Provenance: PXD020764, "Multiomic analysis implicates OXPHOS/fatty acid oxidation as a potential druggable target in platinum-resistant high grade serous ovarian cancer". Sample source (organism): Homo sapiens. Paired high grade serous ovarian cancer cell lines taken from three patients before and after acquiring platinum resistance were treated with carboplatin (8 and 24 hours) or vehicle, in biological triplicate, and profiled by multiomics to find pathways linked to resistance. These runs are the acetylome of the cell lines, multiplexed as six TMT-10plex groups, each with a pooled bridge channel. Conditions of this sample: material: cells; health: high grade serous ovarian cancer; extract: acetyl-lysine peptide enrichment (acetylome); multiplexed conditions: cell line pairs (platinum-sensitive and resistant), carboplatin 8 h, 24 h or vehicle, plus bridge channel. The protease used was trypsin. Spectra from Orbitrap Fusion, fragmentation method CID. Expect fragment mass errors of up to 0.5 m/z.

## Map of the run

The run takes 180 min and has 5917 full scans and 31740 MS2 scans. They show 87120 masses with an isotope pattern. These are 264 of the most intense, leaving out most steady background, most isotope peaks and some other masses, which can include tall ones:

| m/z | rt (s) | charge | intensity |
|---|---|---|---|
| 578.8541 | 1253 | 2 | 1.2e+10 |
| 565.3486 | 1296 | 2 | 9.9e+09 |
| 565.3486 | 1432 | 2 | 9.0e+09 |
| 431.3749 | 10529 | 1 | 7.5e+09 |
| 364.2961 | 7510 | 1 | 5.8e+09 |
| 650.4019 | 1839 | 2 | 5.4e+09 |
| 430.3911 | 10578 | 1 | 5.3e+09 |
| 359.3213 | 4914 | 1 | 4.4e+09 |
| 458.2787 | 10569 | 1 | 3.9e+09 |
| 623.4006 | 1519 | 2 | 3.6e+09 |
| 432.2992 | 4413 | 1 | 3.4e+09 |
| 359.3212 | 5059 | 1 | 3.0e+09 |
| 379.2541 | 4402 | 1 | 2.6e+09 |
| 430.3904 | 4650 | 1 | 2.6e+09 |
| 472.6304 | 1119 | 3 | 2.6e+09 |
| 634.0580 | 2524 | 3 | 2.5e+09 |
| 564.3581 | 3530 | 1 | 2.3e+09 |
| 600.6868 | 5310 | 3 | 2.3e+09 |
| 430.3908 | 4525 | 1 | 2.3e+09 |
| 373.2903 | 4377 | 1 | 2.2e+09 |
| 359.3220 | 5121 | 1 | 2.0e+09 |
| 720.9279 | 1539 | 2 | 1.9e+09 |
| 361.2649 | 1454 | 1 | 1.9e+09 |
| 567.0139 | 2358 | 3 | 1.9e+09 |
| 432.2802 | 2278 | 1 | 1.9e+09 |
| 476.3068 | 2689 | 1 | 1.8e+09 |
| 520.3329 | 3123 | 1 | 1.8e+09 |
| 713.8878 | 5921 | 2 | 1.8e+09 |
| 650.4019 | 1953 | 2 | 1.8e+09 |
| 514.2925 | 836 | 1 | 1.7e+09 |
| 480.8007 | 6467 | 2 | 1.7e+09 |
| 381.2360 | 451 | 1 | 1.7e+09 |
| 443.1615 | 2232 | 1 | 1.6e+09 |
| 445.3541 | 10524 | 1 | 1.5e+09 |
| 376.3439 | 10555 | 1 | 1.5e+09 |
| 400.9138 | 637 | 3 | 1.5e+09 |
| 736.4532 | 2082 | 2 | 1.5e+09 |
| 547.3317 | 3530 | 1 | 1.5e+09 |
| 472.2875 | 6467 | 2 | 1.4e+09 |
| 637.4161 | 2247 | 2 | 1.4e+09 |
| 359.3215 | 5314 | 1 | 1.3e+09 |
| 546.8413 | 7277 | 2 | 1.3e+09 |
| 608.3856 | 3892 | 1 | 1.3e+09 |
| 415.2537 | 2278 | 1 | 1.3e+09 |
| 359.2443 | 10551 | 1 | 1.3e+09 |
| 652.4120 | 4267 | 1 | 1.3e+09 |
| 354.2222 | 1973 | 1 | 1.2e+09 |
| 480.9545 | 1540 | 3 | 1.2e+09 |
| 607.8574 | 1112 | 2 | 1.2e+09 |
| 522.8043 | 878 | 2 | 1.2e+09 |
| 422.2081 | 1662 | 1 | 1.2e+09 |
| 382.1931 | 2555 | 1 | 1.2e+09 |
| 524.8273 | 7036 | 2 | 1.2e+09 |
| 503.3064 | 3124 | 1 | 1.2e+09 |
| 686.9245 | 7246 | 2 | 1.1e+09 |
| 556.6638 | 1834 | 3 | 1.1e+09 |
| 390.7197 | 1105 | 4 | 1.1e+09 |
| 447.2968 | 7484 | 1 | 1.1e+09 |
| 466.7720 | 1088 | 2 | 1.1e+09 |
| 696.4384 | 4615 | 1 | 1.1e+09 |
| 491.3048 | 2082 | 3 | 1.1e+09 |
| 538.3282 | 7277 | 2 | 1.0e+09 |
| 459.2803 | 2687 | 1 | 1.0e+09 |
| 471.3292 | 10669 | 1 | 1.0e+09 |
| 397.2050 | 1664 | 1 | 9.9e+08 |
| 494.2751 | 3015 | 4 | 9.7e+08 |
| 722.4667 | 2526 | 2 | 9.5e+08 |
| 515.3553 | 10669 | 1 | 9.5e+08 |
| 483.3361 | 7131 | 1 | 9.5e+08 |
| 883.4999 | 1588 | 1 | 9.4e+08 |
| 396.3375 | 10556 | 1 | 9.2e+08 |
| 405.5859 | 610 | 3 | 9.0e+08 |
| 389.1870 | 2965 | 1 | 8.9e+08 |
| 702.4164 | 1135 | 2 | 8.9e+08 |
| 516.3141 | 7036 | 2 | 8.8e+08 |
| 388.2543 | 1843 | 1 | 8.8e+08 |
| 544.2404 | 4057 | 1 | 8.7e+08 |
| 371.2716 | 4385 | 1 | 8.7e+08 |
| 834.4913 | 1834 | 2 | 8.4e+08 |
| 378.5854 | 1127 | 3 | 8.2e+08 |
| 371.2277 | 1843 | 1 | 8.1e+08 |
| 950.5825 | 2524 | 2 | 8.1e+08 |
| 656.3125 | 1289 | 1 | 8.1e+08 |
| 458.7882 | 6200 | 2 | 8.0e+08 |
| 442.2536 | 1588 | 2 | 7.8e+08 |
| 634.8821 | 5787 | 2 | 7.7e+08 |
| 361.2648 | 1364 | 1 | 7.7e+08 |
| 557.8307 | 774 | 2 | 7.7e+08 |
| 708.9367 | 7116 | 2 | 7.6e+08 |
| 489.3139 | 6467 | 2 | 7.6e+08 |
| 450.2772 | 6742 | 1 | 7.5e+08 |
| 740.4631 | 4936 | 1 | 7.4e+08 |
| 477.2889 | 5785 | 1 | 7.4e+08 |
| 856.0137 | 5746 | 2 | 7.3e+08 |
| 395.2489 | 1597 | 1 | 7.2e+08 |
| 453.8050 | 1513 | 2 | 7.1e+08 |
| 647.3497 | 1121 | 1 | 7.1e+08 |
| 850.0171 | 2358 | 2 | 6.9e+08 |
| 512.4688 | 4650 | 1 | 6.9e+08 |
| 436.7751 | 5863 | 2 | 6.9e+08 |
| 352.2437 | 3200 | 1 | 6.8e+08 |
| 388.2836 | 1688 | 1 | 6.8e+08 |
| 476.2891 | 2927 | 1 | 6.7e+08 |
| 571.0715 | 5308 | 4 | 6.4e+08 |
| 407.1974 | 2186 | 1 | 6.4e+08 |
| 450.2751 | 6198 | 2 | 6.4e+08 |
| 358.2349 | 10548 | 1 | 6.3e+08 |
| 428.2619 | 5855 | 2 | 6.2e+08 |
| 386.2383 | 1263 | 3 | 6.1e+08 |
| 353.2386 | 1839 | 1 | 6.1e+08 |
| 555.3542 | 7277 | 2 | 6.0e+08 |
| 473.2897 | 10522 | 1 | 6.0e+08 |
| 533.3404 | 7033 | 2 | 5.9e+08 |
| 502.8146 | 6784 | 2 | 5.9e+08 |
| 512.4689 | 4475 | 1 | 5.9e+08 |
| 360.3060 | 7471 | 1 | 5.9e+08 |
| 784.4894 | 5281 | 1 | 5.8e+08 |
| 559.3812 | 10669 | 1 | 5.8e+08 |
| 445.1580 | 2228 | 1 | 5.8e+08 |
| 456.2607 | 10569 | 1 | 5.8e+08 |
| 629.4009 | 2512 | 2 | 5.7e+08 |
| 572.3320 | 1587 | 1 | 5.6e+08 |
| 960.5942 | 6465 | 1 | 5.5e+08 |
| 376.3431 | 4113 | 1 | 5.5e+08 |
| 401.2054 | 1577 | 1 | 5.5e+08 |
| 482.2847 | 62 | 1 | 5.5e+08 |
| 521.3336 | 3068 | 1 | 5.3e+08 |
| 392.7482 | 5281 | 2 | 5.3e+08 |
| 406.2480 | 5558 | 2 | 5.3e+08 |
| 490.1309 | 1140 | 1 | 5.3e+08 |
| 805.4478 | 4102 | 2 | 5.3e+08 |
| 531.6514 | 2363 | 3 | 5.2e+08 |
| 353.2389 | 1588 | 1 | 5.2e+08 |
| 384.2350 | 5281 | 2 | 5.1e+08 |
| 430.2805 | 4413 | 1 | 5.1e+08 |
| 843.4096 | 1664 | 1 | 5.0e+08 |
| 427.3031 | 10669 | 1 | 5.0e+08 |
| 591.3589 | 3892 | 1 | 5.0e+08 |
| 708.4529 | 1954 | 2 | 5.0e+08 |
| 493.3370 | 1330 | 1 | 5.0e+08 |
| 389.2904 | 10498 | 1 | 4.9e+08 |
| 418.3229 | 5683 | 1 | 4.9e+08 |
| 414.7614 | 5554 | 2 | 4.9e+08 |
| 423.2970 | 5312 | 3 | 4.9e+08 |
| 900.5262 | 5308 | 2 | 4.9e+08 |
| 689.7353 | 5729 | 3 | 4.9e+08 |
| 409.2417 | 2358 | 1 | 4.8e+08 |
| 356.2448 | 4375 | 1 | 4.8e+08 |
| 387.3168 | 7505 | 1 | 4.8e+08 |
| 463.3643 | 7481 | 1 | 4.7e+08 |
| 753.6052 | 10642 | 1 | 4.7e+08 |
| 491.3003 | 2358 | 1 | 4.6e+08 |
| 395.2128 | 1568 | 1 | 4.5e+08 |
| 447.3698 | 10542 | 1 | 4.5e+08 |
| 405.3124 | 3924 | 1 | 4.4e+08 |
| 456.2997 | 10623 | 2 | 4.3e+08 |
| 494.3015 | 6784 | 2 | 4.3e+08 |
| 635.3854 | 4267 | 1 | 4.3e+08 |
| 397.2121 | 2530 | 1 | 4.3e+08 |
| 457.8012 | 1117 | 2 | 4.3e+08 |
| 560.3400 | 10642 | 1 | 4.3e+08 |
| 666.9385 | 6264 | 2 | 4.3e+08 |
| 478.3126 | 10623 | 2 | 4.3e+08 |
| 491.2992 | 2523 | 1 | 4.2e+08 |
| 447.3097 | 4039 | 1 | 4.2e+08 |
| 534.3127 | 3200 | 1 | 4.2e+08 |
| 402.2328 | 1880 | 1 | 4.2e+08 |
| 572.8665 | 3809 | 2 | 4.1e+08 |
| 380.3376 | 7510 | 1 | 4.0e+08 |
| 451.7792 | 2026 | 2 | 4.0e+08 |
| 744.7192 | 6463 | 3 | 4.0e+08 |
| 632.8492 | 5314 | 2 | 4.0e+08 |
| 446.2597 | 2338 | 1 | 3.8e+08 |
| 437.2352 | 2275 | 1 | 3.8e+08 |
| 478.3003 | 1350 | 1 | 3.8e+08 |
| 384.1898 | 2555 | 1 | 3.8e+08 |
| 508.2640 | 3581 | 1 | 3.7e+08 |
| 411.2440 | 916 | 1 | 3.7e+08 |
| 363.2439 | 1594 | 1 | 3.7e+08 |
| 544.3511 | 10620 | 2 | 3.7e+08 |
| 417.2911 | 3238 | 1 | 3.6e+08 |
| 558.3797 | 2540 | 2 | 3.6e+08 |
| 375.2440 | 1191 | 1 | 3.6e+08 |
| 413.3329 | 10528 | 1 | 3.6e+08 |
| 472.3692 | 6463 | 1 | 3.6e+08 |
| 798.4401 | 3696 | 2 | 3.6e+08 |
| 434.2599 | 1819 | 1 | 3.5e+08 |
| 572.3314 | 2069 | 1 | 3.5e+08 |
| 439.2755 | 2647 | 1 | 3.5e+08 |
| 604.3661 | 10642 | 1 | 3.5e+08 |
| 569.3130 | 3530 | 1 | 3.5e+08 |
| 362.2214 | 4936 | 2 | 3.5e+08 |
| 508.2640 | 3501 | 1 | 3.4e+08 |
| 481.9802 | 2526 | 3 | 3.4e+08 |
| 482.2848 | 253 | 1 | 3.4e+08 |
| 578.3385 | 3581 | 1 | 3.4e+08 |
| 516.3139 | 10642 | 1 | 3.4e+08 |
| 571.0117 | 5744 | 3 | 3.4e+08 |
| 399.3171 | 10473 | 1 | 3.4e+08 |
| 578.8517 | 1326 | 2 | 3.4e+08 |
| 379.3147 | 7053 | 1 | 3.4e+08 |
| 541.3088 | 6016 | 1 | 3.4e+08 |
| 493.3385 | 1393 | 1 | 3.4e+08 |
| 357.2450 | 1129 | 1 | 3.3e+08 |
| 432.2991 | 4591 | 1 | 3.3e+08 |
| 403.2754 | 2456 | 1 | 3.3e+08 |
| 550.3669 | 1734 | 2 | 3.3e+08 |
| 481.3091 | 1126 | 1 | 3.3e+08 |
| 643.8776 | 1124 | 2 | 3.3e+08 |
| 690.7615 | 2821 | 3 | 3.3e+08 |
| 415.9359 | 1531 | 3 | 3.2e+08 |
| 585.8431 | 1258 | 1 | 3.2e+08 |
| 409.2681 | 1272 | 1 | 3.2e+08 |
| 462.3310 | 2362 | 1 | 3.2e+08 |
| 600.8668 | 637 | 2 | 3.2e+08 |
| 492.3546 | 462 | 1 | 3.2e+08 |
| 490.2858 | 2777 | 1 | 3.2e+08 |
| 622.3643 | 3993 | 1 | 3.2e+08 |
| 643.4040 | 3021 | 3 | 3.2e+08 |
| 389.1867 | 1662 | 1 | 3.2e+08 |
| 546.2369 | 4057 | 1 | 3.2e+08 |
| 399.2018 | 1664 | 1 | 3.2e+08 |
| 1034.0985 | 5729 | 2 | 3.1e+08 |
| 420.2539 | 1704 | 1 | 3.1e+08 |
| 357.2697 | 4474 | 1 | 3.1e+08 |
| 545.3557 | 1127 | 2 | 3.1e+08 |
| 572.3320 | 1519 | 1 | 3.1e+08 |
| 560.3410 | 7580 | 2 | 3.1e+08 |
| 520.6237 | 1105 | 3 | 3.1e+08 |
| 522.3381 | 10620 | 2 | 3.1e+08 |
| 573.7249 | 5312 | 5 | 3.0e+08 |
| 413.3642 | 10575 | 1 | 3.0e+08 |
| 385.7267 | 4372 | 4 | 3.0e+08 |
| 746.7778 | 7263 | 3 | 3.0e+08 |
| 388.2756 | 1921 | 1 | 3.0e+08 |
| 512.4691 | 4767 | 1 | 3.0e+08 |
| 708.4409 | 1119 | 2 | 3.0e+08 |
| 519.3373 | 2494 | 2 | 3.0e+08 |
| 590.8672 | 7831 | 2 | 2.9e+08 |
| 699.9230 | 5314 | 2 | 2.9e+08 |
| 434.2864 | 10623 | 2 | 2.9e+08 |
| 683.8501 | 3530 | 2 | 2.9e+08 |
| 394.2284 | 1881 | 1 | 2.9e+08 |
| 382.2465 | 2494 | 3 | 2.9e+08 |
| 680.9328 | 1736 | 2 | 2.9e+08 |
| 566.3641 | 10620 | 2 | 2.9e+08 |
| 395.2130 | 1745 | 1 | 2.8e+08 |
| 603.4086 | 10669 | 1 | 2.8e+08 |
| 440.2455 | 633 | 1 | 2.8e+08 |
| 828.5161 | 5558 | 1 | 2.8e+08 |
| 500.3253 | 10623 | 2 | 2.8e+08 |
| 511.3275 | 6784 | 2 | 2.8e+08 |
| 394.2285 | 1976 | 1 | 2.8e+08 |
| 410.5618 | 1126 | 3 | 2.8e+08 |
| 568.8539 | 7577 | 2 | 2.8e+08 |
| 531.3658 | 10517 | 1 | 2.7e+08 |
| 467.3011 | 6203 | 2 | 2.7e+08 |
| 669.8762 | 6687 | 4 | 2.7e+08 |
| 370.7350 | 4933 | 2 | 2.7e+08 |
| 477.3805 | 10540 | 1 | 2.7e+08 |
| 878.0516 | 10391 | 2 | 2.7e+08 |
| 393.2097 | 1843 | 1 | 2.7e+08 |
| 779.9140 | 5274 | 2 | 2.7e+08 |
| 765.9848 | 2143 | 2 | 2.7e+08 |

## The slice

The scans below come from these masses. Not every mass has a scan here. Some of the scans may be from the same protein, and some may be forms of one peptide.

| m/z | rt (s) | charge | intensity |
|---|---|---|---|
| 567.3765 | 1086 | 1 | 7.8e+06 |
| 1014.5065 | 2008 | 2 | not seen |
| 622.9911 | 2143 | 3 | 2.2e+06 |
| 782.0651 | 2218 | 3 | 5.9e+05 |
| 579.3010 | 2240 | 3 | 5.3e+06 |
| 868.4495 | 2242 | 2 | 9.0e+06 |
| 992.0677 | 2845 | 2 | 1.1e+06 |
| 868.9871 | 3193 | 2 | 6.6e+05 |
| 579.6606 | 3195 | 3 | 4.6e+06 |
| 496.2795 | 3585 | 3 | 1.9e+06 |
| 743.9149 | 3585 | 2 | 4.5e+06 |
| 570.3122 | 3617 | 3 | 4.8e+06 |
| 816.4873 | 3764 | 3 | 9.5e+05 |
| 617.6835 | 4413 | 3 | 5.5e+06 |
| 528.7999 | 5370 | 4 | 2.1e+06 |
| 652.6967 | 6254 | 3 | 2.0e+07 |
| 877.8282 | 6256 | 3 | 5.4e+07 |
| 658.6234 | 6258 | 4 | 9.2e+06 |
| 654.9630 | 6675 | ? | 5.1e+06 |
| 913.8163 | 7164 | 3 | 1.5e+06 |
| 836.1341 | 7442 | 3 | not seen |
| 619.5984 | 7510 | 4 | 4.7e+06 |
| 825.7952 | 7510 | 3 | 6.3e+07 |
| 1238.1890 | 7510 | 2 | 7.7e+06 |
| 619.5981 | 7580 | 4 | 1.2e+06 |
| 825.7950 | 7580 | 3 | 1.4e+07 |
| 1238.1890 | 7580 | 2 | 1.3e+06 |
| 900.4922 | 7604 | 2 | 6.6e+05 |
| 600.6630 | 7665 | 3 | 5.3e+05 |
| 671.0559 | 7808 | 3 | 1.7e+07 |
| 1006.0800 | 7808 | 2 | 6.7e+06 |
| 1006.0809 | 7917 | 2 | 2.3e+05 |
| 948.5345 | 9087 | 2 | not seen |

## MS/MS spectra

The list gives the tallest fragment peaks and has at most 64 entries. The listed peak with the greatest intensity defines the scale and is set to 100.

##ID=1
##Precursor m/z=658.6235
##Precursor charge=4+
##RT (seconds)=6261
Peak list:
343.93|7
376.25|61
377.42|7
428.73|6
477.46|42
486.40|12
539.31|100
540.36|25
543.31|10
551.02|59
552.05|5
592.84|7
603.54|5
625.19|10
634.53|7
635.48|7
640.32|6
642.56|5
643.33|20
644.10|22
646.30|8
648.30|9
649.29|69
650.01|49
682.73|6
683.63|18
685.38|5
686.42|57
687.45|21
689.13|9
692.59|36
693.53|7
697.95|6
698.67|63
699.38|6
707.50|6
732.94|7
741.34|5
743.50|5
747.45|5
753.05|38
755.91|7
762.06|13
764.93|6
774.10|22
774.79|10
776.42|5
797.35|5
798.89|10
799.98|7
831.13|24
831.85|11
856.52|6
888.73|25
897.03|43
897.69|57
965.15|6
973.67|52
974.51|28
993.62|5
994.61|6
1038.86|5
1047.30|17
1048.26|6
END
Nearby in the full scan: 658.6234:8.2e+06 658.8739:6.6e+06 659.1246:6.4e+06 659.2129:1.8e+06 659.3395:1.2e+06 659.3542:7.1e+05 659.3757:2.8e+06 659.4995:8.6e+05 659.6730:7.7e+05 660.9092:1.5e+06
Peak labels: y1+ +K(+229.16) 376.25, y2+ +Y 539.31, y3+ +F 686.42, y4+ +K(+42.01) 856.52, y5++ +D 486.40, y6++ +N 543.31, b4+ 741.34, b6++ +VI 477.46, b7++ +F 551.02, b10++ +PVS 692.59, b11++ +Y 774.10, b13++ +ND 888.73, b14++ +K(+42.01) 973.67, b15++ +F 1047.30, b15+++ 698.67, b16+++ +Y 753.05, b10-H2O++ 683.63, y7++ or y13-H2O+++ 625.19, b9++ or b14+++ 649.29, b12++ or y11-H2O++ 831.13, y1+ M+1 377.42, y2+ M+1 540.36, y3+ M+1 687.45
First choice: (+229.16)-RLNQVIFPVSYNDK(+42.01)FYK(+229.16)
Assignment confidence: 0.99
Also possible: none

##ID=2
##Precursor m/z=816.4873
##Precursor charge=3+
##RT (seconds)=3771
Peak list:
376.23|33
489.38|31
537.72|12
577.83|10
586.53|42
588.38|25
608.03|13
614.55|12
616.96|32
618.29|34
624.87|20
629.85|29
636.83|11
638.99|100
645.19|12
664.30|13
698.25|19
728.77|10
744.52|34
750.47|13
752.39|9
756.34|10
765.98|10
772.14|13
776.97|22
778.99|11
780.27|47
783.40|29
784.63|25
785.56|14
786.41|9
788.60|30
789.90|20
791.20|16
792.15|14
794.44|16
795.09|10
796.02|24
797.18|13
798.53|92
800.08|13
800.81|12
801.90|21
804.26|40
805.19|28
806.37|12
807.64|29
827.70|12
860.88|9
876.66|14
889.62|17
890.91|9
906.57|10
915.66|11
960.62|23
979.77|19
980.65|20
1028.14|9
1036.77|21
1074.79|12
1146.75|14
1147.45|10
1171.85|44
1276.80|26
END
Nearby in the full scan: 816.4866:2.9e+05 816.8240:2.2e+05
Peak labels: y1+ +K(+229.16) 376.23, y2+ +I 489.38, y3+ +E 618.29, y4+ +K(+42.01) 788.60, y5+ +T 889.62, y8+ +PNA 1171.85, y8++ 586.53, y9++ +T 636.83, b2+ +(+229.16)-YK(+229.16) 750.47, b6++ 588.38, b7+ +T 1276.80, b7++ 638.99, b10++ +PNA 780.27, b12++ +TK(+42.01) 915.66, b14++ +EI 1036.77, b12-H2O++ 906.57, y7++ or b5++ 537.72, y11++ or b9++ 744.52, y6+ or b4+ 960.62, b5+ or y7+ 1074.79
First choice: (+229.16)-YK(+229.16)PLNTTPNATK(+42.01)EIK(+229.16)
Assignment confidence: 0.99
Also possible: none

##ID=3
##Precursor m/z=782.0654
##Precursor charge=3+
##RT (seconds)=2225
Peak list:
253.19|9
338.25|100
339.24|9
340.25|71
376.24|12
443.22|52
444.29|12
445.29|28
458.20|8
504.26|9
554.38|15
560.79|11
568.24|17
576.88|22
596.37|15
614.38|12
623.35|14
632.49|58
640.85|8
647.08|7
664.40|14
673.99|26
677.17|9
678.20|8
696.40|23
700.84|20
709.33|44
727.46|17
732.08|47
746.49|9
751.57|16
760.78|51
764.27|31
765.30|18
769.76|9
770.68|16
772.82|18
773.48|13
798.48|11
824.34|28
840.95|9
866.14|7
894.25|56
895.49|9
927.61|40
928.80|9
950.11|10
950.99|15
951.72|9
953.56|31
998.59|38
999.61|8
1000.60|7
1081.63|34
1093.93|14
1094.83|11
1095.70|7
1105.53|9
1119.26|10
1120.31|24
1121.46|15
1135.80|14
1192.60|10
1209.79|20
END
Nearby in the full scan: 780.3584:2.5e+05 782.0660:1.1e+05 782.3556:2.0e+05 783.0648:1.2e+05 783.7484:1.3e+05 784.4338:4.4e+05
Peak labels: y1+ +K(+229.16) 376.24, y2+ +Q 504.26, y3+ +C(+57.02) 664.40, y4+ +C(+57.02) 824.34, y5+ +E 953.56, y6+ +Q 1081.63, y7+ +Q 1209.79, y8++ +H 673.99, y9++ +A 709.33, y12++ +LAE 866.14, y13++ +K(+42.01) 950.99, b3+ +(+229.16)-DVK(+42.01) 614.38, b4+ +L 727.46, b5+ +A 798.48, b6+ +E 927.61, b7+ +A 998.59, b8+ +H 1135.80, b8++ 568.24, b9++ +Q 632.49, b10++ +Q 696.40, b11++ +E 760.78, b12++ +C(+57.02) 840.95, b3-H2O+ or y7-H2O++ 596.37, b6+ M+1 928.80, b7+ M+1 999.61
First choice: (+229.16)-DVK(+42.01)LAEAHQQEC(+57.02)C(+57.02)QK(+229.16)
Assignment confidence: 0.99
Also possible: none

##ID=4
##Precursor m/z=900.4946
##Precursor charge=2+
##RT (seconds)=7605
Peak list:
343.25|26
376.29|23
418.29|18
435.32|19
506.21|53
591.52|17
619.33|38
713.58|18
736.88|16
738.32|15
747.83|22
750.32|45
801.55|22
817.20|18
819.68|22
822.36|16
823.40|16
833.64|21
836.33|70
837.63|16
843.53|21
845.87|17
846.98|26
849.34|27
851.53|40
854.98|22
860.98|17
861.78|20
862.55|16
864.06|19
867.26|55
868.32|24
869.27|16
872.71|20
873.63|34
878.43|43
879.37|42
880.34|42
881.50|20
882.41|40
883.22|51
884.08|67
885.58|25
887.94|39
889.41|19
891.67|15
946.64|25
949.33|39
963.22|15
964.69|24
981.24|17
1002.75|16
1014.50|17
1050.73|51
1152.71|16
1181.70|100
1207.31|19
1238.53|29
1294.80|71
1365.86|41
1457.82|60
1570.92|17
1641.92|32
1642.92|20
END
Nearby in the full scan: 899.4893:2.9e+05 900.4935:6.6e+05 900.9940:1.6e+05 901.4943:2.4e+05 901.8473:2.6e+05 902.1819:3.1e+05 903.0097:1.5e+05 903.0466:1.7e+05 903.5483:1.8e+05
Peak labels: y3+ +PYR 435.32, y7+ 836.33, y8+ +L 949.33, y9+ +T 1050.73, y10+ +M 1181.70, y12+ +YI 1457.82, b1+ +(+229.16)-L 343.25, b4+ +YIM 750.32, b5+ +T 851.53, b6+ +L 964.69, b10+ 1365.86, y3-NH3+ 418.29, b5-H2O+ 833.64, b6-H2O+ 946.64, y4+ or b2+ 506.21, a3+ or y10++ 591.52, y5+ or b3+ 619.33, y11+ or b9+ 1294.80, p-H2O++ 891.67
First choice: (+229.16)-LYIMTLGC(+57.02)LAPYR
Assignment confidence: 0.99
Also possible: none

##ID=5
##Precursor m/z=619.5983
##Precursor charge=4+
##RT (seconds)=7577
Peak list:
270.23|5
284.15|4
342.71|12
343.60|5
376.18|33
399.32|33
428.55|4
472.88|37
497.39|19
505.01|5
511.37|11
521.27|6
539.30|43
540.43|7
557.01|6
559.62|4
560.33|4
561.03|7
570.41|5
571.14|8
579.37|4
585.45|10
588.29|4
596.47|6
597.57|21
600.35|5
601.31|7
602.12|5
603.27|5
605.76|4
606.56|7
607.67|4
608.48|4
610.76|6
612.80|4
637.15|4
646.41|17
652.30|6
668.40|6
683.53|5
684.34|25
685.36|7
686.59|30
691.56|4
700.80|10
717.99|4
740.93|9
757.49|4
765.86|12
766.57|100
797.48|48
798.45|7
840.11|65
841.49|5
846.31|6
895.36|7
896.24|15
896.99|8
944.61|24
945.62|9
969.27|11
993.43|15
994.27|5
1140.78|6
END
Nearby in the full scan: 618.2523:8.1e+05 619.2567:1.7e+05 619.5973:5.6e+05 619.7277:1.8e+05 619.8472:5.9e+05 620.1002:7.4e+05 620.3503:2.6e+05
Compared with scan 1, this peptide measures about 156.10 Da lighter. Shared peaks include scan 1's y1+, y2+ and y3+. Moved by the same mass, divided by the ion's charge: scan 1's b4+ to 585.45 (b3+ here), b6++ to 399.32 (b5++ here), b15++ to 969.27 (b14++ here).
Peak labels: y1+ +K(+229.16) 376.18, y2+ +Y 539.30, y3+ +F 686.59, y9++ 717.99, y10++ +P 766.57, y10+++ 511.37, y11++ +F 840.11, b3+ +(+229.16)-LNQ 585.45, b4+ +V 684.34, b4++ 342.71, b5+ +I 797.48, b5++ 399.32, b6+ +F 944.61, b8+ +PV 1140.78, b14++ 969.27, y2+ M+1 540.43, b4+ M+1 685.36, b5+ M+1 798.45, b6+ M+1 945.62
First choice: (+229.16)-LNQVIFPVSYNDK(+42.01)FYK(+229.16)
Assignment confidence: 0.99
Also possible: none

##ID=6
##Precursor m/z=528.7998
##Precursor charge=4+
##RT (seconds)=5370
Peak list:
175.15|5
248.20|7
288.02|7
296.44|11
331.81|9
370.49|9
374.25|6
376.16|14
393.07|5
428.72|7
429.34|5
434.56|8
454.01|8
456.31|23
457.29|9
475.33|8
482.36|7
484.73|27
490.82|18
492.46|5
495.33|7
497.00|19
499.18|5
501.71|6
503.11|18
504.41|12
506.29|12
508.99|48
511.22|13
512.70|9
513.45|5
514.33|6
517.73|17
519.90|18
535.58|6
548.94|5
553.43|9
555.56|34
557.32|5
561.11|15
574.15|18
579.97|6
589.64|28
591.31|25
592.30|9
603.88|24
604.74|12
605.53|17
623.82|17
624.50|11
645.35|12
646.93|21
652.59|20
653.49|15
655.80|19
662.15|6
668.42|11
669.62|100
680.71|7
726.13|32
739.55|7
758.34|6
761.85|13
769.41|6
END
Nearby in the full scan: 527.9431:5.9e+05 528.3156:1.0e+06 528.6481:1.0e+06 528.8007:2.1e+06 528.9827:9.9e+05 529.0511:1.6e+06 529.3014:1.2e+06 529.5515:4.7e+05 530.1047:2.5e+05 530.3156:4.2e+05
Peak labels: y1+ +R 175.15, y4+ +PYR 591.31, y8++ 497.00, y9++ +L 553.43, y10++ +T 603.88, b6++ 504.41, b7++ +L 561.11, b8++ +G 589.64, b14+++ 646.93, b2-NH3+ 482.36, b3-NH3+ or y5-NH3+ 645.35, b9++ or y11++ 669.62, y12++ or b10++ 726.13, y4+ M+1 592.30
First choice: (+229.16)-RLYIMTLGC(+57.02)LAPYRR
Assignment confidence: 0.99
Also possible: none

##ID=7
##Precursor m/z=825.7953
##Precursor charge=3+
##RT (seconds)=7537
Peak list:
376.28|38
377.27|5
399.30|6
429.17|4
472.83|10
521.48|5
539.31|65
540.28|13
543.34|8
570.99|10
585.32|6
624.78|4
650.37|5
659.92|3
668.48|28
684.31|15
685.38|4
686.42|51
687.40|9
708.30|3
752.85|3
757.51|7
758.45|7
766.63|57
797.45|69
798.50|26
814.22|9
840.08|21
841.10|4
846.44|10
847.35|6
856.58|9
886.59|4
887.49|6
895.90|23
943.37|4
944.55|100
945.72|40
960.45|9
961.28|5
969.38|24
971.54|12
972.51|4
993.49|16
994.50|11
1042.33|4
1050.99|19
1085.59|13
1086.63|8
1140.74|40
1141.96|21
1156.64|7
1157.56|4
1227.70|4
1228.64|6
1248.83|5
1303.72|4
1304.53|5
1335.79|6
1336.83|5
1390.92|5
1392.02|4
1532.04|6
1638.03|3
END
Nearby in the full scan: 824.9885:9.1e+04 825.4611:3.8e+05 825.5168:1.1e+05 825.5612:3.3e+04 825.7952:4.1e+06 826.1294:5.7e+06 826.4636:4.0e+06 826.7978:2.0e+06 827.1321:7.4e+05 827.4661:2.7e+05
Same neutral mass as scan 5, in a different charge state. Shared peaks include that scan's b6+, b8+, b14++, y1+, y2+, y3+, y10++ and y11++.
Peak labels: y1+ +K(+229.16) 376.28, y2+ +Y 539.31, y3+ +F 686.42, y4+ +K(+42.01) 856.58, y5+ +D 971.54, y6+ +N 1085.59, y6++ 543.34, y7++ +Y 624.78, y8+ +S 1335.79, y8++ 668.48, y10++ +PV 766.63, y11++ +F 840.08, b3+ +(+229.16)-LNQ 585.32, b4+ +V 684.31, b5+ +I 797.45, b6+ +F 944.55, b8+ +PV 1140.74, b8++ 570.99, b9+ +S 1227.70, b10+ +Y 1390.92, b11++ +N 752.85, b13++ +DK(+42.01) 895.90, b14++ +F 969.38, b15++ +Y 1050.99, y10-H2O++ 757.51, b13-H2O++ 886.59, b14-H2O++ or b14-NH3++ 960.45, y1+ M+1 377.27, y2+ M+1 540.28, b4+ M+1 685.38, y3+ M+1 687.40, b5+ M+1 798.50, b6+ M+1 945.72, y5+ M+1 972.51, y6+ M+1 1086.63, y8+ M+1 1336.83, b10+ M+1 1392.02
First choice: (+229.16)-LNQVIFPVSYNDK(+42.01)FYK(+229.16)
Assignment confidence: 0.99
Also possible: none

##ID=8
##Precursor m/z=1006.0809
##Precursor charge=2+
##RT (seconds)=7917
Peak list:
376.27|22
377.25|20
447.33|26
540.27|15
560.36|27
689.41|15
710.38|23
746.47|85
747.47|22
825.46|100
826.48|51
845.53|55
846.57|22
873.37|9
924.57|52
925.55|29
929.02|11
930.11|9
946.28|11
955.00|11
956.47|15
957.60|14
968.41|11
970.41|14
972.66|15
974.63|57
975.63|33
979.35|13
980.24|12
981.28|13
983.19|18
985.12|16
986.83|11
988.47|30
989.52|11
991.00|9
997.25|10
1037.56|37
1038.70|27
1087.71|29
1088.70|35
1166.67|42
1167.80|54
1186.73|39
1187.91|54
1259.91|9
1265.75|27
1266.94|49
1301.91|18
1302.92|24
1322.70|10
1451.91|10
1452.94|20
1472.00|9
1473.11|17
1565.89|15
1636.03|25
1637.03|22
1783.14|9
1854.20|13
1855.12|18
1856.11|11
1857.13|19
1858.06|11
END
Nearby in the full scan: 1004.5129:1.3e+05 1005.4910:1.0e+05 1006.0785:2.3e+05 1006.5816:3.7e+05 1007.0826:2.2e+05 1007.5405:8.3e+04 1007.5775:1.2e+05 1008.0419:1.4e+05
Peak labels: y1+ +K(+229.16) 376.27, y2+ +A 447.33, y3+ +L 560.36, y4+ +E 689.41, y5+ +G 746.47, y6+ +V 845.53, y7+ +E 974.63, y8+ +L 1087.71, y9+ +V 1186.73, y10+ +D 1301.91, y11+ +K(+42.01) 1472.00, b1+ +(+229.16)-F 377.25, b2+ +Y 540.27, b3+ +K(+42.01) 710.38, b4+ +D 825.46, b5+ +V 924.57, b6+ +L 1037.56, b7+ +E 1166.67, b8+ +V 1265.75, b9+ +G 1322.70, b10+ +E 1451.91, b12+ +LA 1636.03, p-H2O++ 997.25, y5+ M+1 747.47, b4+ M+1 826.48, y6+ M+1 846.57, b5+ M+1 925.55, y7+ M+1 975.63, b6+ M+1 1038.70, b12+ M+1 1637.03
First choice: (+229.16)-FYK(+42.01)DVLEVGELAK(+229.16)
Assignment confidence: 0.99
Also possible: none

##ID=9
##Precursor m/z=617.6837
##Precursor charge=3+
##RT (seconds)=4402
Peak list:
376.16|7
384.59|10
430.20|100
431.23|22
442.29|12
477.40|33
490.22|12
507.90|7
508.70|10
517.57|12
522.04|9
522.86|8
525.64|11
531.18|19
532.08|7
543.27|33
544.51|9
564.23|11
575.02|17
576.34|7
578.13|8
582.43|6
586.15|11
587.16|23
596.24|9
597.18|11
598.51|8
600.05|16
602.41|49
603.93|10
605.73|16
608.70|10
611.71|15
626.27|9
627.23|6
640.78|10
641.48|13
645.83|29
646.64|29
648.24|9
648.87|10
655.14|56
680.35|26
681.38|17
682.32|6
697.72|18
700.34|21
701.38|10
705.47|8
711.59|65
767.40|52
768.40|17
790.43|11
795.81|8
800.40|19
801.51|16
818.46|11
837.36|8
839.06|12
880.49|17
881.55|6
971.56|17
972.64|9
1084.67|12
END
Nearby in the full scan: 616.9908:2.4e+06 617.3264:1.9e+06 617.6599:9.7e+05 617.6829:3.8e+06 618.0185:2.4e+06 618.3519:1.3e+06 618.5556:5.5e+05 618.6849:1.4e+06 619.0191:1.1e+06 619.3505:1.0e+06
Peak labels: y4+ 430.20, y5+ +I 543.27, y6+ +H 680.35, y7+ +S 767.40, y8+ +I 880.49, y10++ +TK(+42.01) 576.34, b2+ +(+229.16)-ME 490.22, b4+ +PI 700.34, b6+ +TK(+42.01) 971.56, b7+ +I 1084.67, b9++ +SH 655.14, b10++ +I 711.59, b13++ +PAS 839.06, p-H2O+++ 611.71, y4+ M+1 431.23, b4+ M+1 701.38, y7+ M+1 768.40, y8+ M+1 881.55, b6+ M+1 972.64
First choice: (+229.16)-MEPITK(+42.01)ISHIPASR
Assignment confidence: 0.99
Also possible: none

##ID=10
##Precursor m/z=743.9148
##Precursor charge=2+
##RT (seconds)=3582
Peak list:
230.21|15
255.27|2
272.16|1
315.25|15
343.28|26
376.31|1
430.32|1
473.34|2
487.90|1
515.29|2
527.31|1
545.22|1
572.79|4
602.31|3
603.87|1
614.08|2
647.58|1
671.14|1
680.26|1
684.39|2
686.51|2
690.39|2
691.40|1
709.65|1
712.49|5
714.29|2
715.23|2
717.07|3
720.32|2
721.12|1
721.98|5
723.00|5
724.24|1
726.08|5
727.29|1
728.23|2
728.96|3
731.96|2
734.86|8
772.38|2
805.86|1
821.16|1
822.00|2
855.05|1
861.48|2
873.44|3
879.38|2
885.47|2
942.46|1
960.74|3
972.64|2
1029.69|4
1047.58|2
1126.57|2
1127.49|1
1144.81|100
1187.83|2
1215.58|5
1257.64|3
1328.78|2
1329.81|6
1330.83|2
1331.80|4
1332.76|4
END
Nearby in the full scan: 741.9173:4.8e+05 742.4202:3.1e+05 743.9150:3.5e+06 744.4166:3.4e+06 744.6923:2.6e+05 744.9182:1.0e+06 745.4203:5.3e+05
Peak labels: y5+ 602.31, y7+ +TK(+42.01) 873.44, y9+ +SS 1047.58, y10+ +P 1144.81, y10++ 572.79, b1+ +(+229.16)-L 343.28, b8+ 1029.69, b9+ +W 1215.58, a1+ 315.25, p-H2O++ 734.86
First choice: (+229.16)-LPSSTK(+42.01)SGWPR
Assignment confidence: 0.99
Also possible: none

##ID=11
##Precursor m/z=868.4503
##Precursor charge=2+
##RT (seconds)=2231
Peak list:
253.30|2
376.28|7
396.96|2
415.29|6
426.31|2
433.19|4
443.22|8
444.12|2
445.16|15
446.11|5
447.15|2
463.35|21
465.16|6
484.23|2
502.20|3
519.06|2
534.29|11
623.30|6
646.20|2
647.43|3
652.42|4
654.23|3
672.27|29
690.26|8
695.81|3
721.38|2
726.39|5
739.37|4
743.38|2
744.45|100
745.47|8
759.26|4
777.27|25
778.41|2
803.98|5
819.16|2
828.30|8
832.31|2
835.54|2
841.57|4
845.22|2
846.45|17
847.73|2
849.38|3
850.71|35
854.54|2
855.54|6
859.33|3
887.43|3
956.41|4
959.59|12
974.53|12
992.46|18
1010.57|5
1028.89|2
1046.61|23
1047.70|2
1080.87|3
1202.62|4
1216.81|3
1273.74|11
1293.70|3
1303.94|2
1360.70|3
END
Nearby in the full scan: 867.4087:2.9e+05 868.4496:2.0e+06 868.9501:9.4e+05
Peak labels: y1+ +K(+229.16) 376.28, y2+ +S 463.35, y3+ +A 534.29, y4+ +L 647.43, y5+ +P 744.45, y7+ +SQ 959.59, y8+ +S 1046.61, y9+ +K(+42.01) 1216.81, y10++ +S 652.42, y11++ +S 695.81, y12++ +S 739.37, y13++ +E 803.98, b4+ 433.19, b6+ +SK(+42.01) 690.26, b7+ +S 777.27, b9+ +SQ 992.46, b11+ +PL 1202.62, b12+ +A 1273.74, b13+ +S 1360.70, y5-H2O+ 726.39, y6-H2O+ 854.54, y6-NH3+ 855.54, b4-H2O+ 415.29, b5-H2O+ 502.20, b6-H2O+ 672.27, b7-H2O+ 759.26, b8-H2O+ 846.45, b9-H2O+ 974.53, y5+ M+1 745.47, b7+ M+1 778.41, y8+ M+1 1047.70
First choice: (+42.01)-SESSSK(+42.01)SSQPLASK(+229.16)
Assignment confidence: 0.99
Also possible: none

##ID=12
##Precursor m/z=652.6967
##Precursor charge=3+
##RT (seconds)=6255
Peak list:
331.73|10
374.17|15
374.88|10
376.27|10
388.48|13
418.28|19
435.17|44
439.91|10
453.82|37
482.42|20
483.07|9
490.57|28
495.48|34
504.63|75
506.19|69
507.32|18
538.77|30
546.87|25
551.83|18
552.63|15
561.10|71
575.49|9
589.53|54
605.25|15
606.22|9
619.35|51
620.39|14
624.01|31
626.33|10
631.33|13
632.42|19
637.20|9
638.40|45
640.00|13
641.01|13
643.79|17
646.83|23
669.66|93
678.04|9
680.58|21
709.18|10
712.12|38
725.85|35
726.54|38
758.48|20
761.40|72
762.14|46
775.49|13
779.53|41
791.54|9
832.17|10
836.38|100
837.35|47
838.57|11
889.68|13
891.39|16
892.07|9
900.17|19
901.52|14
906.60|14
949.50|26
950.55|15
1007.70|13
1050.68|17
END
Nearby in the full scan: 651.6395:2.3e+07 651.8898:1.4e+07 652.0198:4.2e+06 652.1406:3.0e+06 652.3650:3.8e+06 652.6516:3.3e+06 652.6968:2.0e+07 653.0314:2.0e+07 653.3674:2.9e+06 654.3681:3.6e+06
Against scan 4, this peptide measures about 156.09 Da heavier. Shared peaks include that scan's y3+, y7+ and y8+. Moved by the same mass: scan 4's b4+ to 906.60 (b5+ here), b5+ to 1007.70 (b6+ here).
Peak labels: y3+ +PYR 435.17, y4+ +A 506.19, y5+ +L 619.35, y6+ +C(+57.02) 779.53, y7+ +G 836.38, y8+ +L 949.50, b3++ +(+229.16)-RLY 331.73, b4+ +I 775.49, b4++ 388.48, b5+ +M 906.60, b5++ 453.82, b6+ +T 1007.70, b6++ 504.63, b7++ +L 561.10, b8++ +G 589.53, b9++ +C(+57.02) 669.66, b10++ +L 725.85, b13++ +APY 891.39, b4-NH3+ 758.48, b7-H2O++ 551.83, b11++ or y6-H2O+ 761.40, p-H2O+++ 646.83, y4+ M+1 507.32, y5+ M+1 620.39, y7+ M+1 837.35, y8+ M+1 950.55
First choice: (+229.16)-RLYIMTLGC(+57.02)LAPYR
Assignment confidence: 0.99
Also possible: none

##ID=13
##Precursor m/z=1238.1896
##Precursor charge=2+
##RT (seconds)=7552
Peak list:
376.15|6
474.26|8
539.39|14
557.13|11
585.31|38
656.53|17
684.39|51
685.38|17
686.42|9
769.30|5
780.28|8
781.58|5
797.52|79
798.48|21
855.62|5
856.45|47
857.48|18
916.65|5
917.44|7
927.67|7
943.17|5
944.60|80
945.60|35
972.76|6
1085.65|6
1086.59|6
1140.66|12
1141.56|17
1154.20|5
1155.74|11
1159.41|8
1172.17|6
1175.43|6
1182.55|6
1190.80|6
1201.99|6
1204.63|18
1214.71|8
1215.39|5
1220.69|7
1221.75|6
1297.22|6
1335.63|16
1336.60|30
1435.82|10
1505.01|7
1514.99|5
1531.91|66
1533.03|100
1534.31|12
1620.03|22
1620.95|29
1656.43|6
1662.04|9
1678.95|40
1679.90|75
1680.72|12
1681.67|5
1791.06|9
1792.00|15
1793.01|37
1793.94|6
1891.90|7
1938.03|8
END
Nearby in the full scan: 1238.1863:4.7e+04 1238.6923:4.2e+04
Same neutral mass as scan 5, at another charge and at about the same time. Shared peaks include scan 5's b3+, b4+, b5+, b6+, b8+, y1+ and y2+.
Peak labels: y1+ +K(+229.16) 376.15, y2+ +Y 539.39, y4+ +K(+42.01)F 856.45, y6+ +ND 1085.65, y8+ +SY 1335.63, y10+ +PV 1531.91, y11+ +F 1678.95, y12+ +I 1792.00, b3+ +(+229.16)-LNQ 585.31, b4+ +V 684.39, b5+ +I 797.52, b6+ +F 944.60, b8+ +PV 1140.66, b11+ +SYN 1505.01, b12+ +D 1620.03, b5-NH3+ 780.28, b6-NH3+ 927.67, a3+ 557.13, a4+ 656.53, a6+ 916.65, b4+ M+1 685.38, b5+ M+1 798.48, y4+ M+1 857.48, b6+ M+1 945.60
First choice: (+229.16)-LNQVIFPVSYNDK(+42.01)FYK(+229.16)
Assignment confidence: 0.99
Also possible: none

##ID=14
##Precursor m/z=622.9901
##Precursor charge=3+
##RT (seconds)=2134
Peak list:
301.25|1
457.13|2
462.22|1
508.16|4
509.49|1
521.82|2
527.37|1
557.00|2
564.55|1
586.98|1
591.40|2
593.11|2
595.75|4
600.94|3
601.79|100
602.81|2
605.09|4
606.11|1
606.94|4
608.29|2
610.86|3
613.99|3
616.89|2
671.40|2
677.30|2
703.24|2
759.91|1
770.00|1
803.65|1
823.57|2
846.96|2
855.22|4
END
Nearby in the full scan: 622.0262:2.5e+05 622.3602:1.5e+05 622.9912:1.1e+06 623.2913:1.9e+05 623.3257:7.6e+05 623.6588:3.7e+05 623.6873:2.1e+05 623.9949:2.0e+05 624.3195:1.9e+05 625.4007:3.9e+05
Peak labels: none made
First choice: (+229.16)-VYTM(+15.99)GPPREELSSR
Assignment confidence: 0.90
Also possible: none

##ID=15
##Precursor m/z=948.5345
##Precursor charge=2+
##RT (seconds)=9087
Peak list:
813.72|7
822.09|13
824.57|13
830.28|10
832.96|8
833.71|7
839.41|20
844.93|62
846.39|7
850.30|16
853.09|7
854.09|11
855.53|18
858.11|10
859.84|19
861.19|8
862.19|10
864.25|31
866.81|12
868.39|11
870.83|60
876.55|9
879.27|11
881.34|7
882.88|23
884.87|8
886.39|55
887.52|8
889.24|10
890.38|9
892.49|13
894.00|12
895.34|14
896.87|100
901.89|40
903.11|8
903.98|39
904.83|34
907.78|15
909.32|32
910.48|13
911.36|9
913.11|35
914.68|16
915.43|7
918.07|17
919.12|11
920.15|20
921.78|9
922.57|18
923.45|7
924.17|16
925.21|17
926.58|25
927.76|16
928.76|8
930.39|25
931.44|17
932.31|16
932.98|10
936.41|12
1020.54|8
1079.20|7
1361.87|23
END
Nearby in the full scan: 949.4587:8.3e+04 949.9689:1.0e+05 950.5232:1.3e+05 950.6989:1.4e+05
Peak labels: y8+ 876.55, y13+ 1361.87, b8+ 1020.54
First choice: (+229.16)-GFTPVAFAMLGVTTVR
Assignment confidence: 0.60
Also possible: none of these (0.40)

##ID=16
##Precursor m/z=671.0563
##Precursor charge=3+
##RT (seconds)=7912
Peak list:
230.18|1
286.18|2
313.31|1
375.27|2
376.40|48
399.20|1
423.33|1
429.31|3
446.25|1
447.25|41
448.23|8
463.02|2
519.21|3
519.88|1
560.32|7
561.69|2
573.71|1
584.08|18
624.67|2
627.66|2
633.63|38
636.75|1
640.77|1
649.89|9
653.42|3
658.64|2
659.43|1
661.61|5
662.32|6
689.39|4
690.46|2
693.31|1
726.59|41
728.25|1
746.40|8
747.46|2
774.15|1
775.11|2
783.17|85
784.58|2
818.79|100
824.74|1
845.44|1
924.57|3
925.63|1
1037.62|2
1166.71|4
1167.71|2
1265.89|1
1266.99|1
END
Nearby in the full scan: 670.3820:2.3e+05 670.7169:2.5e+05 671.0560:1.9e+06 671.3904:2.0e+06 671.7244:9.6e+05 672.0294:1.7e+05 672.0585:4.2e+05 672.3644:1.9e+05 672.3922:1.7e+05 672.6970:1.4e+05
The same neutral mass as scan 8, in a different charge state and at about the same time. The peaks in common include that scan's b5+, b7+, y1+, y2+, y3+, y4+ and y5+.
Peak labels: y1+ +K(+229.16) 376.40, y2+ +A 447.25, y3+ +L 560.32, y4+ +E 689.39, y5+ +G 746.40, b5+ 924.57, b6++ +L 519.21, b7+ +E 1166.71, b7++ 584.08, b8++ +V 633.63, b9++ +G 662.32, b10++ +E 726.59, b11++ +L 783.17, b12++ +A 818.79, y2-H2O+ 429.31, y2+ M+1 448.23, y4+ M+1 690.46, y5+ M+1 747.46, b5+ M+1 925.63, b7+ M+1 1167.71
First choice: (+229.16)-FYK(+42.01)DVLEVGELAK(+229.16)
Assignment confidence: 0.99
Also possible: none

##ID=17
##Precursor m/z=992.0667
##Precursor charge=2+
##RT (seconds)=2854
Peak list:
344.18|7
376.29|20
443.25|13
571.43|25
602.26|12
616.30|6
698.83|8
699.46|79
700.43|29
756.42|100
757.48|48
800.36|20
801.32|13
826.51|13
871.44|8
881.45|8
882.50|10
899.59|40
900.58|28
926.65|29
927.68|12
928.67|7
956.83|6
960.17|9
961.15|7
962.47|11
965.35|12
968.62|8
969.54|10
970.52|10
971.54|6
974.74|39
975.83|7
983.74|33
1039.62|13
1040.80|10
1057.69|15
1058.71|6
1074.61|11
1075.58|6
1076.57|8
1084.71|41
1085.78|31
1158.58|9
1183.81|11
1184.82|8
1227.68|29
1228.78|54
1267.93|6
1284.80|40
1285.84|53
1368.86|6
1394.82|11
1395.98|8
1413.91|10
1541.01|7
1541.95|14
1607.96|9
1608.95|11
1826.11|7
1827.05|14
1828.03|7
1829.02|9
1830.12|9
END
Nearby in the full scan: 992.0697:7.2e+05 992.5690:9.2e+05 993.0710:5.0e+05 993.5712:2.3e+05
Peak labels: y1+ +K(+229.16) 376.29, y5+ 756.42, y6+ +K(+42.01) 926.65, y8+ +SA 1084.71, y9+ +V 1183.81, y10+ +T 1284.80, y12+ +QQ 1541.01, b1+ +(+229.16)-N 344.18, b2+ +V 443.25, b3+ +Q 571.43, b5+ +QT 800.36, b6+ +V 899.59, b8+ +SA 1057.69, b9+ +K(+42.01) 1227.68, b13+ 1607.96, y11-H2O+ 1394.82, b6-H2O+ 881.45, b6-NH3+ 882.50, b7-H2O+ 968.62, b7-NH3+ 969.54, b8-H2O+ 1039.62, a6+ 871.44, y4+ or b4+ 699.46, y5+ M+1 757.48, b6+ M+1 900.58, y6+ M+1 927.68, b8-H2O+ M+1 1040.80, b8+ M+1 1058.71, y8+ M+1 1085.78, y9+ M+1 1184.82, y11-H2O+ M+1 1395.98, b13+ M+1 1608.95
First choice: (+229.16)-NVQQTVSAK(+42.01)GPPEK(+229.16)
Assignment confidence: 0.99
Also possible: none

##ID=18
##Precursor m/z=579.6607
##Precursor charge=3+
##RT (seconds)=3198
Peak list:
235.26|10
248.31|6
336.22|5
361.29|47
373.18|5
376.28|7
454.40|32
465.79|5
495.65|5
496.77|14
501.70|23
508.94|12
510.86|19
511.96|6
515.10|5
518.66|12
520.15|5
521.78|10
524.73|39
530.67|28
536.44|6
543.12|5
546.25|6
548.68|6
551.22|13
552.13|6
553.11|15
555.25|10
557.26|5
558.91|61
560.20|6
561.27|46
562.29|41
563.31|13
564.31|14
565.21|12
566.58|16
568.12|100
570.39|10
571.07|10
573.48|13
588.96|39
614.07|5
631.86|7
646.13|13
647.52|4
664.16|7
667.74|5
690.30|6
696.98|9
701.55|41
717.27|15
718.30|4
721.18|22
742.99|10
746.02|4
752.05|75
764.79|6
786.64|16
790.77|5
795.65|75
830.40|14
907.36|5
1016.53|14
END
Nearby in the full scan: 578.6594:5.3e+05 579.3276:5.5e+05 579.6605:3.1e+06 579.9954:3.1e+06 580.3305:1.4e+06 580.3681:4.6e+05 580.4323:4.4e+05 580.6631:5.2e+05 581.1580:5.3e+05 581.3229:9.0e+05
Peak labels: y2+ +SE 235.26, y3+ +T 336.22, y5+ +PQ 561.27, y6+ +R 717.27, y7+ +I 830.40, y8+ +W 1016.53, y8++ 508.94, b3+ +(+229.16)-HAL 551.22, b4++ +K(+42.01) 361.29, b5+ +W 907.36, b5++ 454.40, b6++ +I 510.86, b7++ +R 588.96, b9++ +PQ 701.55, b10++ +T 752.05, b11++ +S 795.65, b11+++ 530.67, y5-H2O+ 543.12, b10-H2O++ 742.99, b11-H2O++ 786.64, b10+++ or b6-H2O++ 501.70, b3+ M+1 552.13, y6+ M+1 718.30
First choice: (+229.16)-HALK(+42.01)WIRPQTSE
Assignment confidence: 0.99
Also possible: none

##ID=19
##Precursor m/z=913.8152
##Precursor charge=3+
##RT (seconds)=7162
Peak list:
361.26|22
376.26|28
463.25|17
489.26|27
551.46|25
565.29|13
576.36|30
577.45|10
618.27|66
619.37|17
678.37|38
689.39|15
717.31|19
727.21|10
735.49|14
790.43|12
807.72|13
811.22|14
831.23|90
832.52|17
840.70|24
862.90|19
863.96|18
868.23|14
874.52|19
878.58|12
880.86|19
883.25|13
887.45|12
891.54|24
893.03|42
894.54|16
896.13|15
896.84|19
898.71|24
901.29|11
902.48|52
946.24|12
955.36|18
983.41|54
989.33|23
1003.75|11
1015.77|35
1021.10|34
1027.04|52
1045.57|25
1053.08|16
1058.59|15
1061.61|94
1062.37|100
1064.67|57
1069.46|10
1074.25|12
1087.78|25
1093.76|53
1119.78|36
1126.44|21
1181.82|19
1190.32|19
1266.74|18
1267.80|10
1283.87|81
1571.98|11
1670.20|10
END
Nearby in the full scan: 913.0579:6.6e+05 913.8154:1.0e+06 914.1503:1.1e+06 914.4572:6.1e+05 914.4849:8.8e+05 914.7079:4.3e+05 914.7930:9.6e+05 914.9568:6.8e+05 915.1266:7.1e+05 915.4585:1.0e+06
Peak labels: y2+ +WR 361.26, y3+ +Q 489.26, y4+ +E 618.27, y5+ +V 717.31, y6+ +N 831.23, y7+ +A 902.48, y14++ 811.22, b3+ +(+229.16)-ATY 565.29, b4+ +I 678.37, b5+ +G 735.49, b6+ +P 832.52, b9+ +STV 1119.78, b10+ +F 1266.74, b15++ 862.90, b17++ +LA 955.36, b19++ +NV 1061.61, b20++ +E 1126.44, b21++ +Q 1190.32, a7+ 891.54, b17-H2O++ or y17-NH3++ 946.24, y4+ M+1 619.37, b10+ M+1 1267.80
First choice: (+229.16)-ATYIGPSTVFGSSGK(+42.01)LANVEQWR
Assignment confidence: 0.99
Also possible: none

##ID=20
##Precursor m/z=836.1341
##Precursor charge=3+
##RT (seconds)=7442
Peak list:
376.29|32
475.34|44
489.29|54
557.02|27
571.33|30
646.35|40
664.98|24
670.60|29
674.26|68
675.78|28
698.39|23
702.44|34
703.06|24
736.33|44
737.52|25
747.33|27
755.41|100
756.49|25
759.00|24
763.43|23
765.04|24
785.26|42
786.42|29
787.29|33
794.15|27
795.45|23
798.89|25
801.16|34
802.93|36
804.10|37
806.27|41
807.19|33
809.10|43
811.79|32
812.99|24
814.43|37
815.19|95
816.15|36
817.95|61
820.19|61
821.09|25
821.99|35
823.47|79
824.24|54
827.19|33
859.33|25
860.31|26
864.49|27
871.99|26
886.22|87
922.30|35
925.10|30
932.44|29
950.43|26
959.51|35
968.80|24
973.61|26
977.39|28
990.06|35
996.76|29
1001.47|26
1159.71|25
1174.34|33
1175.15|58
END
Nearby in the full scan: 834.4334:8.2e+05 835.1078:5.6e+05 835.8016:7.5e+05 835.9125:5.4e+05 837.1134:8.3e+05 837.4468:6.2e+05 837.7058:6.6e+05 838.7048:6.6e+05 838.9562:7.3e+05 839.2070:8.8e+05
Peak labels: y1+ +K(+229.16) 376.29, y2+ +L 489.29, y4+ +VN 702.44, y6+ +AS 860.31, b14++ 823.47, b15++ +A 859.33
First choice: (+229.16)-QVETEEAGVVTTATASVNLK(+229.16) at M+1
Assignment confidence: 0.20
Also possible: (+229.16)-K(+229.16)FNEPGSQYFIFLLSTR at M+1 (0.05); none of these (0.75)

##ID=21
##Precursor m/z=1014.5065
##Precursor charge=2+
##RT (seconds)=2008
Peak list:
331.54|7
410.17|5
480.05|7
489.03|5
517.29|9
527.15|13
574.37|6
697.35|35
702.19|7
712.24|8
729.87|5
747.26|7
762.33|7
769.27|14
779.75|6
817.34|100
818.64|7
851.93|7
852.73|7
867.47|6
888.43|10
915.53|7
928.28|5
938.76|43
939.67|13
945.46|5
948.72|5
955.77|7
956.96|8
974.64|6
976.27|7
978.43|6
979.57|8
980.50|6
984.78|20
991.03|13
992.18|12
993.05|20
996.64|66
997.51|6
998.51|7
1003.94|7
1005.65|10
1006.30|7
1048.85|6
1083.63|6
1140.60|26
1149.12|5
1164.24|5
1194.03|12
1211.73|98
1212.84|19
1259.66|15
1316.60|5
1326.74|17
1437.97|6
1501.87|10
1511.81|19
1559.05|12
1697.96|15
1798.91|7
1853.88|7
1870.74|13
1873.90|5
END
Peak labels: y5+ 527.15, y8+ +GGQ 769.27, y10+ +GK(+42.01) 996.64, y11+ +S 1083.63, y12+ +G 1140.60, y13+ +A 1211.73, y14+ +D 1326.74, y16+ +GQ 1511.81, y17+ +W 1697.96, b1+ +(+229.16)-T 331.54, b2+ +W 517.29, b3+ +G 574.37, b5+ +QD 817.34, b6+ +A 888.43, b7+ +G 945.46, b10+ +SGK(+42.01) 1259.66, b11+ +G 1316.60, b13+ +GQ 1501.87, b14+ +G 1559.05, b17+ +PPT 1853.88, y10-NH3+ 979.57, p-H2O++ 1005.65, y10-NH3+ M+1 980.50, y10+ M+1 997.51, y13+ M+1 1212.84
First choice: (+229.16)-TWGQDAGSGK(+42.01)GGQGPPTR
Assignment confidence: 0.99
Also possible: none

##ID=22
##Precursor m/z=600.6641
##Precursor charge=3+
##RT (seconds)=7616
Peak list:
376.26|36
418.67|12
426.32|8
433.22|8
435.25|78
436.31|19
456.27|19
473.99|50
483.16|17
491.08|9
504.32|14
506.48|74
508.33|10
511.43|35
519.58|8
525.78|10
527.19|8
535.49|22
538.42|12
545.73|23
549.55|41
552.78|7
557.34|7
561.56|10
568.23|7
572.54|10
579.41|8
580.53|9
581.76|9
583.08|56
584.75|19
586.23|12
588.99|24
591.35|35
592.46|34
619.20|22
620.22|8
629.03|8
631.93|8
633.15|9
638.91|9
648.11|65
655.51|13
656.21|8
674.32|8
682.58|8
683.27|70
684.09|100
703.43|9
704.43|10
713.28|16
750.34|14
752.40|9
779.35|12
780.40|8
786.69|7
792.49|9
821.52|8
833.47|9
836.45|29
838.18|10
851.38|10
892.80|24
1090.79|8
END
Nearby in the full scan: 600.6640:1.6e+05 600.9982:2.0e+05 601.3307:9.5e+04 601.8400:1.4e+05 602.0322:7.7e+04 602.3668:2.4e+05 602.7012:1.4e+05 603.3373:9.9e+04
Same neutral mass as scan 4, in a different charge state and at about the same time. The peaks in common include that scan's b4+, b5+, y3+ and y7+.
Peak labels: y3+ +PYR 435.25, y6+ +C(+57.02)LA 779.35, y7+ +G 836.45, y7++ 418.67, y9++ +TL 525.78, b4+ 750.34, b5+ +T 851.38, b5++ 426.32, b6++ +L 483.16, b7++ +G 511.43, b10++ +C(+57.02)LA 683.27, b5-H2O+ 833.47, b6-H2O++ 473.99, y4+ or b2+ 506.48, y5+ or b3+ 619.20, b9-H2O++ or y11-H2O++ 638.91, b9++ or y11++ 648.11, y3+ M+1 436.31, y6+ M+1 780.40
First choice: (+229.16)-LYIMTLGC(+57.02)LAPYR
Assignment confidence: 0.99
Also possible: none

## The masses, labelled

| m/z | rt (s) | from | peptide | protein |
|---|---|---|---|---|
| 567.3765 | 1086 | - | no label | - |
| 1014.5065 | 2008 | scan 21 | (+229.16)-TWGQDAGSGK(+42.01)GGQGPPTR | JADE2 |
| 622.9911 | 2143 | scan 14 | (+229.16)-VYTM(+15.99)GPPREELSSR | - |
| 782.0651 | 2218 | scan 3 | (+229.16)-DVK(+42.01)LAEAHQQEC(+57.02)C(+57.02)QK(+229.16) | SNX5 |
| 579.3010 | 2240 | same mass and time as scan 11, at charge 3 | (+42.01)-SESSSK(+42.01)SSQPLASK(+229.16) | HMGA1 |
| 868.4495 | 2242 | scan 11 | (+42.01)-SESSSK(+42.01)SSQPLASK(+229.16) | HMGA1 |
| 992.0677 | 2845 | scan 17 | (+229.16)-NVQQTVSAK(+42.01)GPPEK(+229.16) | MED6 |
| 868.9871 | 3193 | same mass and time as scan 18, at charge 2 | (+229.16)-HALK(+42.01)WIRPQTSE | ZC3H14 |
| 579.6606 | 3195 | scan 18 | (+229.16)-HALK(+42.01)WIRPQTSE | ZC3H14 |
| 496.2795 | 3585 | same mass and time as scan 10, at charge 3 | (+229.16)-LPSSTK(+42.01)SGWPR | JADE2 |
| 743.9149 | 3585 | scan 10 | (+229.16)-LPSSTK(+42.01)SGWPR | JADE2 |
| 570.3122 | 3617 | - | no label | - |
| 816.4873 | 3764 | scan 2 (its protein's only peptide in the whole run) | (+229.16)-YK(+229.16)PLNTTPNATK(+42.01)EIK(+229.16) | PPP1R10 (rests on one peptide) |
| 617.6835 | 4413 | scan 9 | (+229.16)-MEPITK(+42.01)ISHIPASR | JADE2 |
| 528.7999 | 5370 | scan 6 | (+229.16)-RLYIMTLGC(+57.02)LAPYRR | NAA50 |
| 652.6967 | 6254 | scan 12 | (+229.16)-RLYIMTLGC(+57.02)LAPYR | NAA50 |
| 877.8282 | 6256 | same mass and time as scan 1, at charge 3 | (+229.16)-RLNQVIFPVSYNDK(+42.01)FYK(+229.16) | NAA50 |
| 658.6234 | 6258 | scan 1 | (+229.16)-RLNQVIFPVSYNDK(+42.01)FYK(+229.16) | NAA50 |
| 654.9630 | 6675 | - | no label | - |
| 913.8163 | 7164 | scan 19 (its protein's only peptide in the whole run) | (+229.16)-ATYIGPSTVFGSSGK(+42.01)LANVEQWR | HIRA (rests on one peptide) |
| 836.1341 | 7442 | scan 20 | (+229.16)-QVETEEAGVVTTATASVNLK(+229.16) at M+1 (only a guess) | - |
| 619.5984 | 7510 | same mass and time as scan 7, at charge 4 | (+229.16)-LNQVIFPVSYNDK(+42.01)FYK(+229.16) | NAA50 |
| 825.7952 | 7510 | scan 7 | (+229.16)-LNQVIFPVSYNDK(+42.01)FYK(+229.16) | NAA50 |
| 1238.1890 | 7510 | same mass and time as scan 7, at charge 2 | (+229.16)-LNQVIFPVSYNDK(+42.01)FYK(+229.16) | NAA50 |
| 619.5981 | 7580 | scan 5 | (+229.16)-LNQVIFPVSYNDK(+42.01)FYK(+229.16) | NAA50 |
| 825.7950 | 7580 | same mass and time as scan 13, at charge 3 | (+229.16)-LNQVIFPVSYNDK(+42.01)FYK(+229.16) | NAA50 |
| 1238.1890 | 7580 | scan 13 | (+229.16)-LNQVIFPVSYNDK(+42.01)FYK(+229.16) | NAA50 |
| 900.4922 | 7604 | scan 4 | (+229.16)-LYIMTLGC(+57.02)LAPYR | NAA50 |
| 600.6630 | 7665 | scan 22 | (+229.16)-LYIMTLGC(+57.02)LAPYR | NAA50 |
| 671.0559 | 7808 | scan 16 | (+229.16)-FYK(+42.01)DVLEVGELAK(+229.16) | NAA50 |
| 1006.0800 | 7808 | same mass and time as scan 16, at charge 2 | (+229.16)-FYK(+42.01)DVLEVGELAK(+229.16) | NAA50 |
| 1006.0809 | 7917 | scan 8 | (+229.16)-FYK(+42.01)DVLEVGELAK(+229.16) | NAA50 |
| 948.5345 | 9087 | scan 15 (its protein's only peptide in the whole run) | (+229.16)-GFTPVAFAMLGVTTVR (uncertain) | RHBDD2, if the peptide is right (rests on one peptide) |

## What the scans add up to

- Scans 1, 4, 5, 6, 7, 8, 12, 13, 16 and 22: 6 peptides of N-alpha-acetyltransferase 50 (NAA50, Q9GZZ1). These scans cover residues 21-47 and 71-85 of its 169 residues.
- Scans 9, 10 and 21: 3 peptides of E3 ubiquitin-protein ligase Jade-2 (JADE2, Q9NQC1). These scans cover residues 33-43, 293-306 and 628-645 of its 790 residues.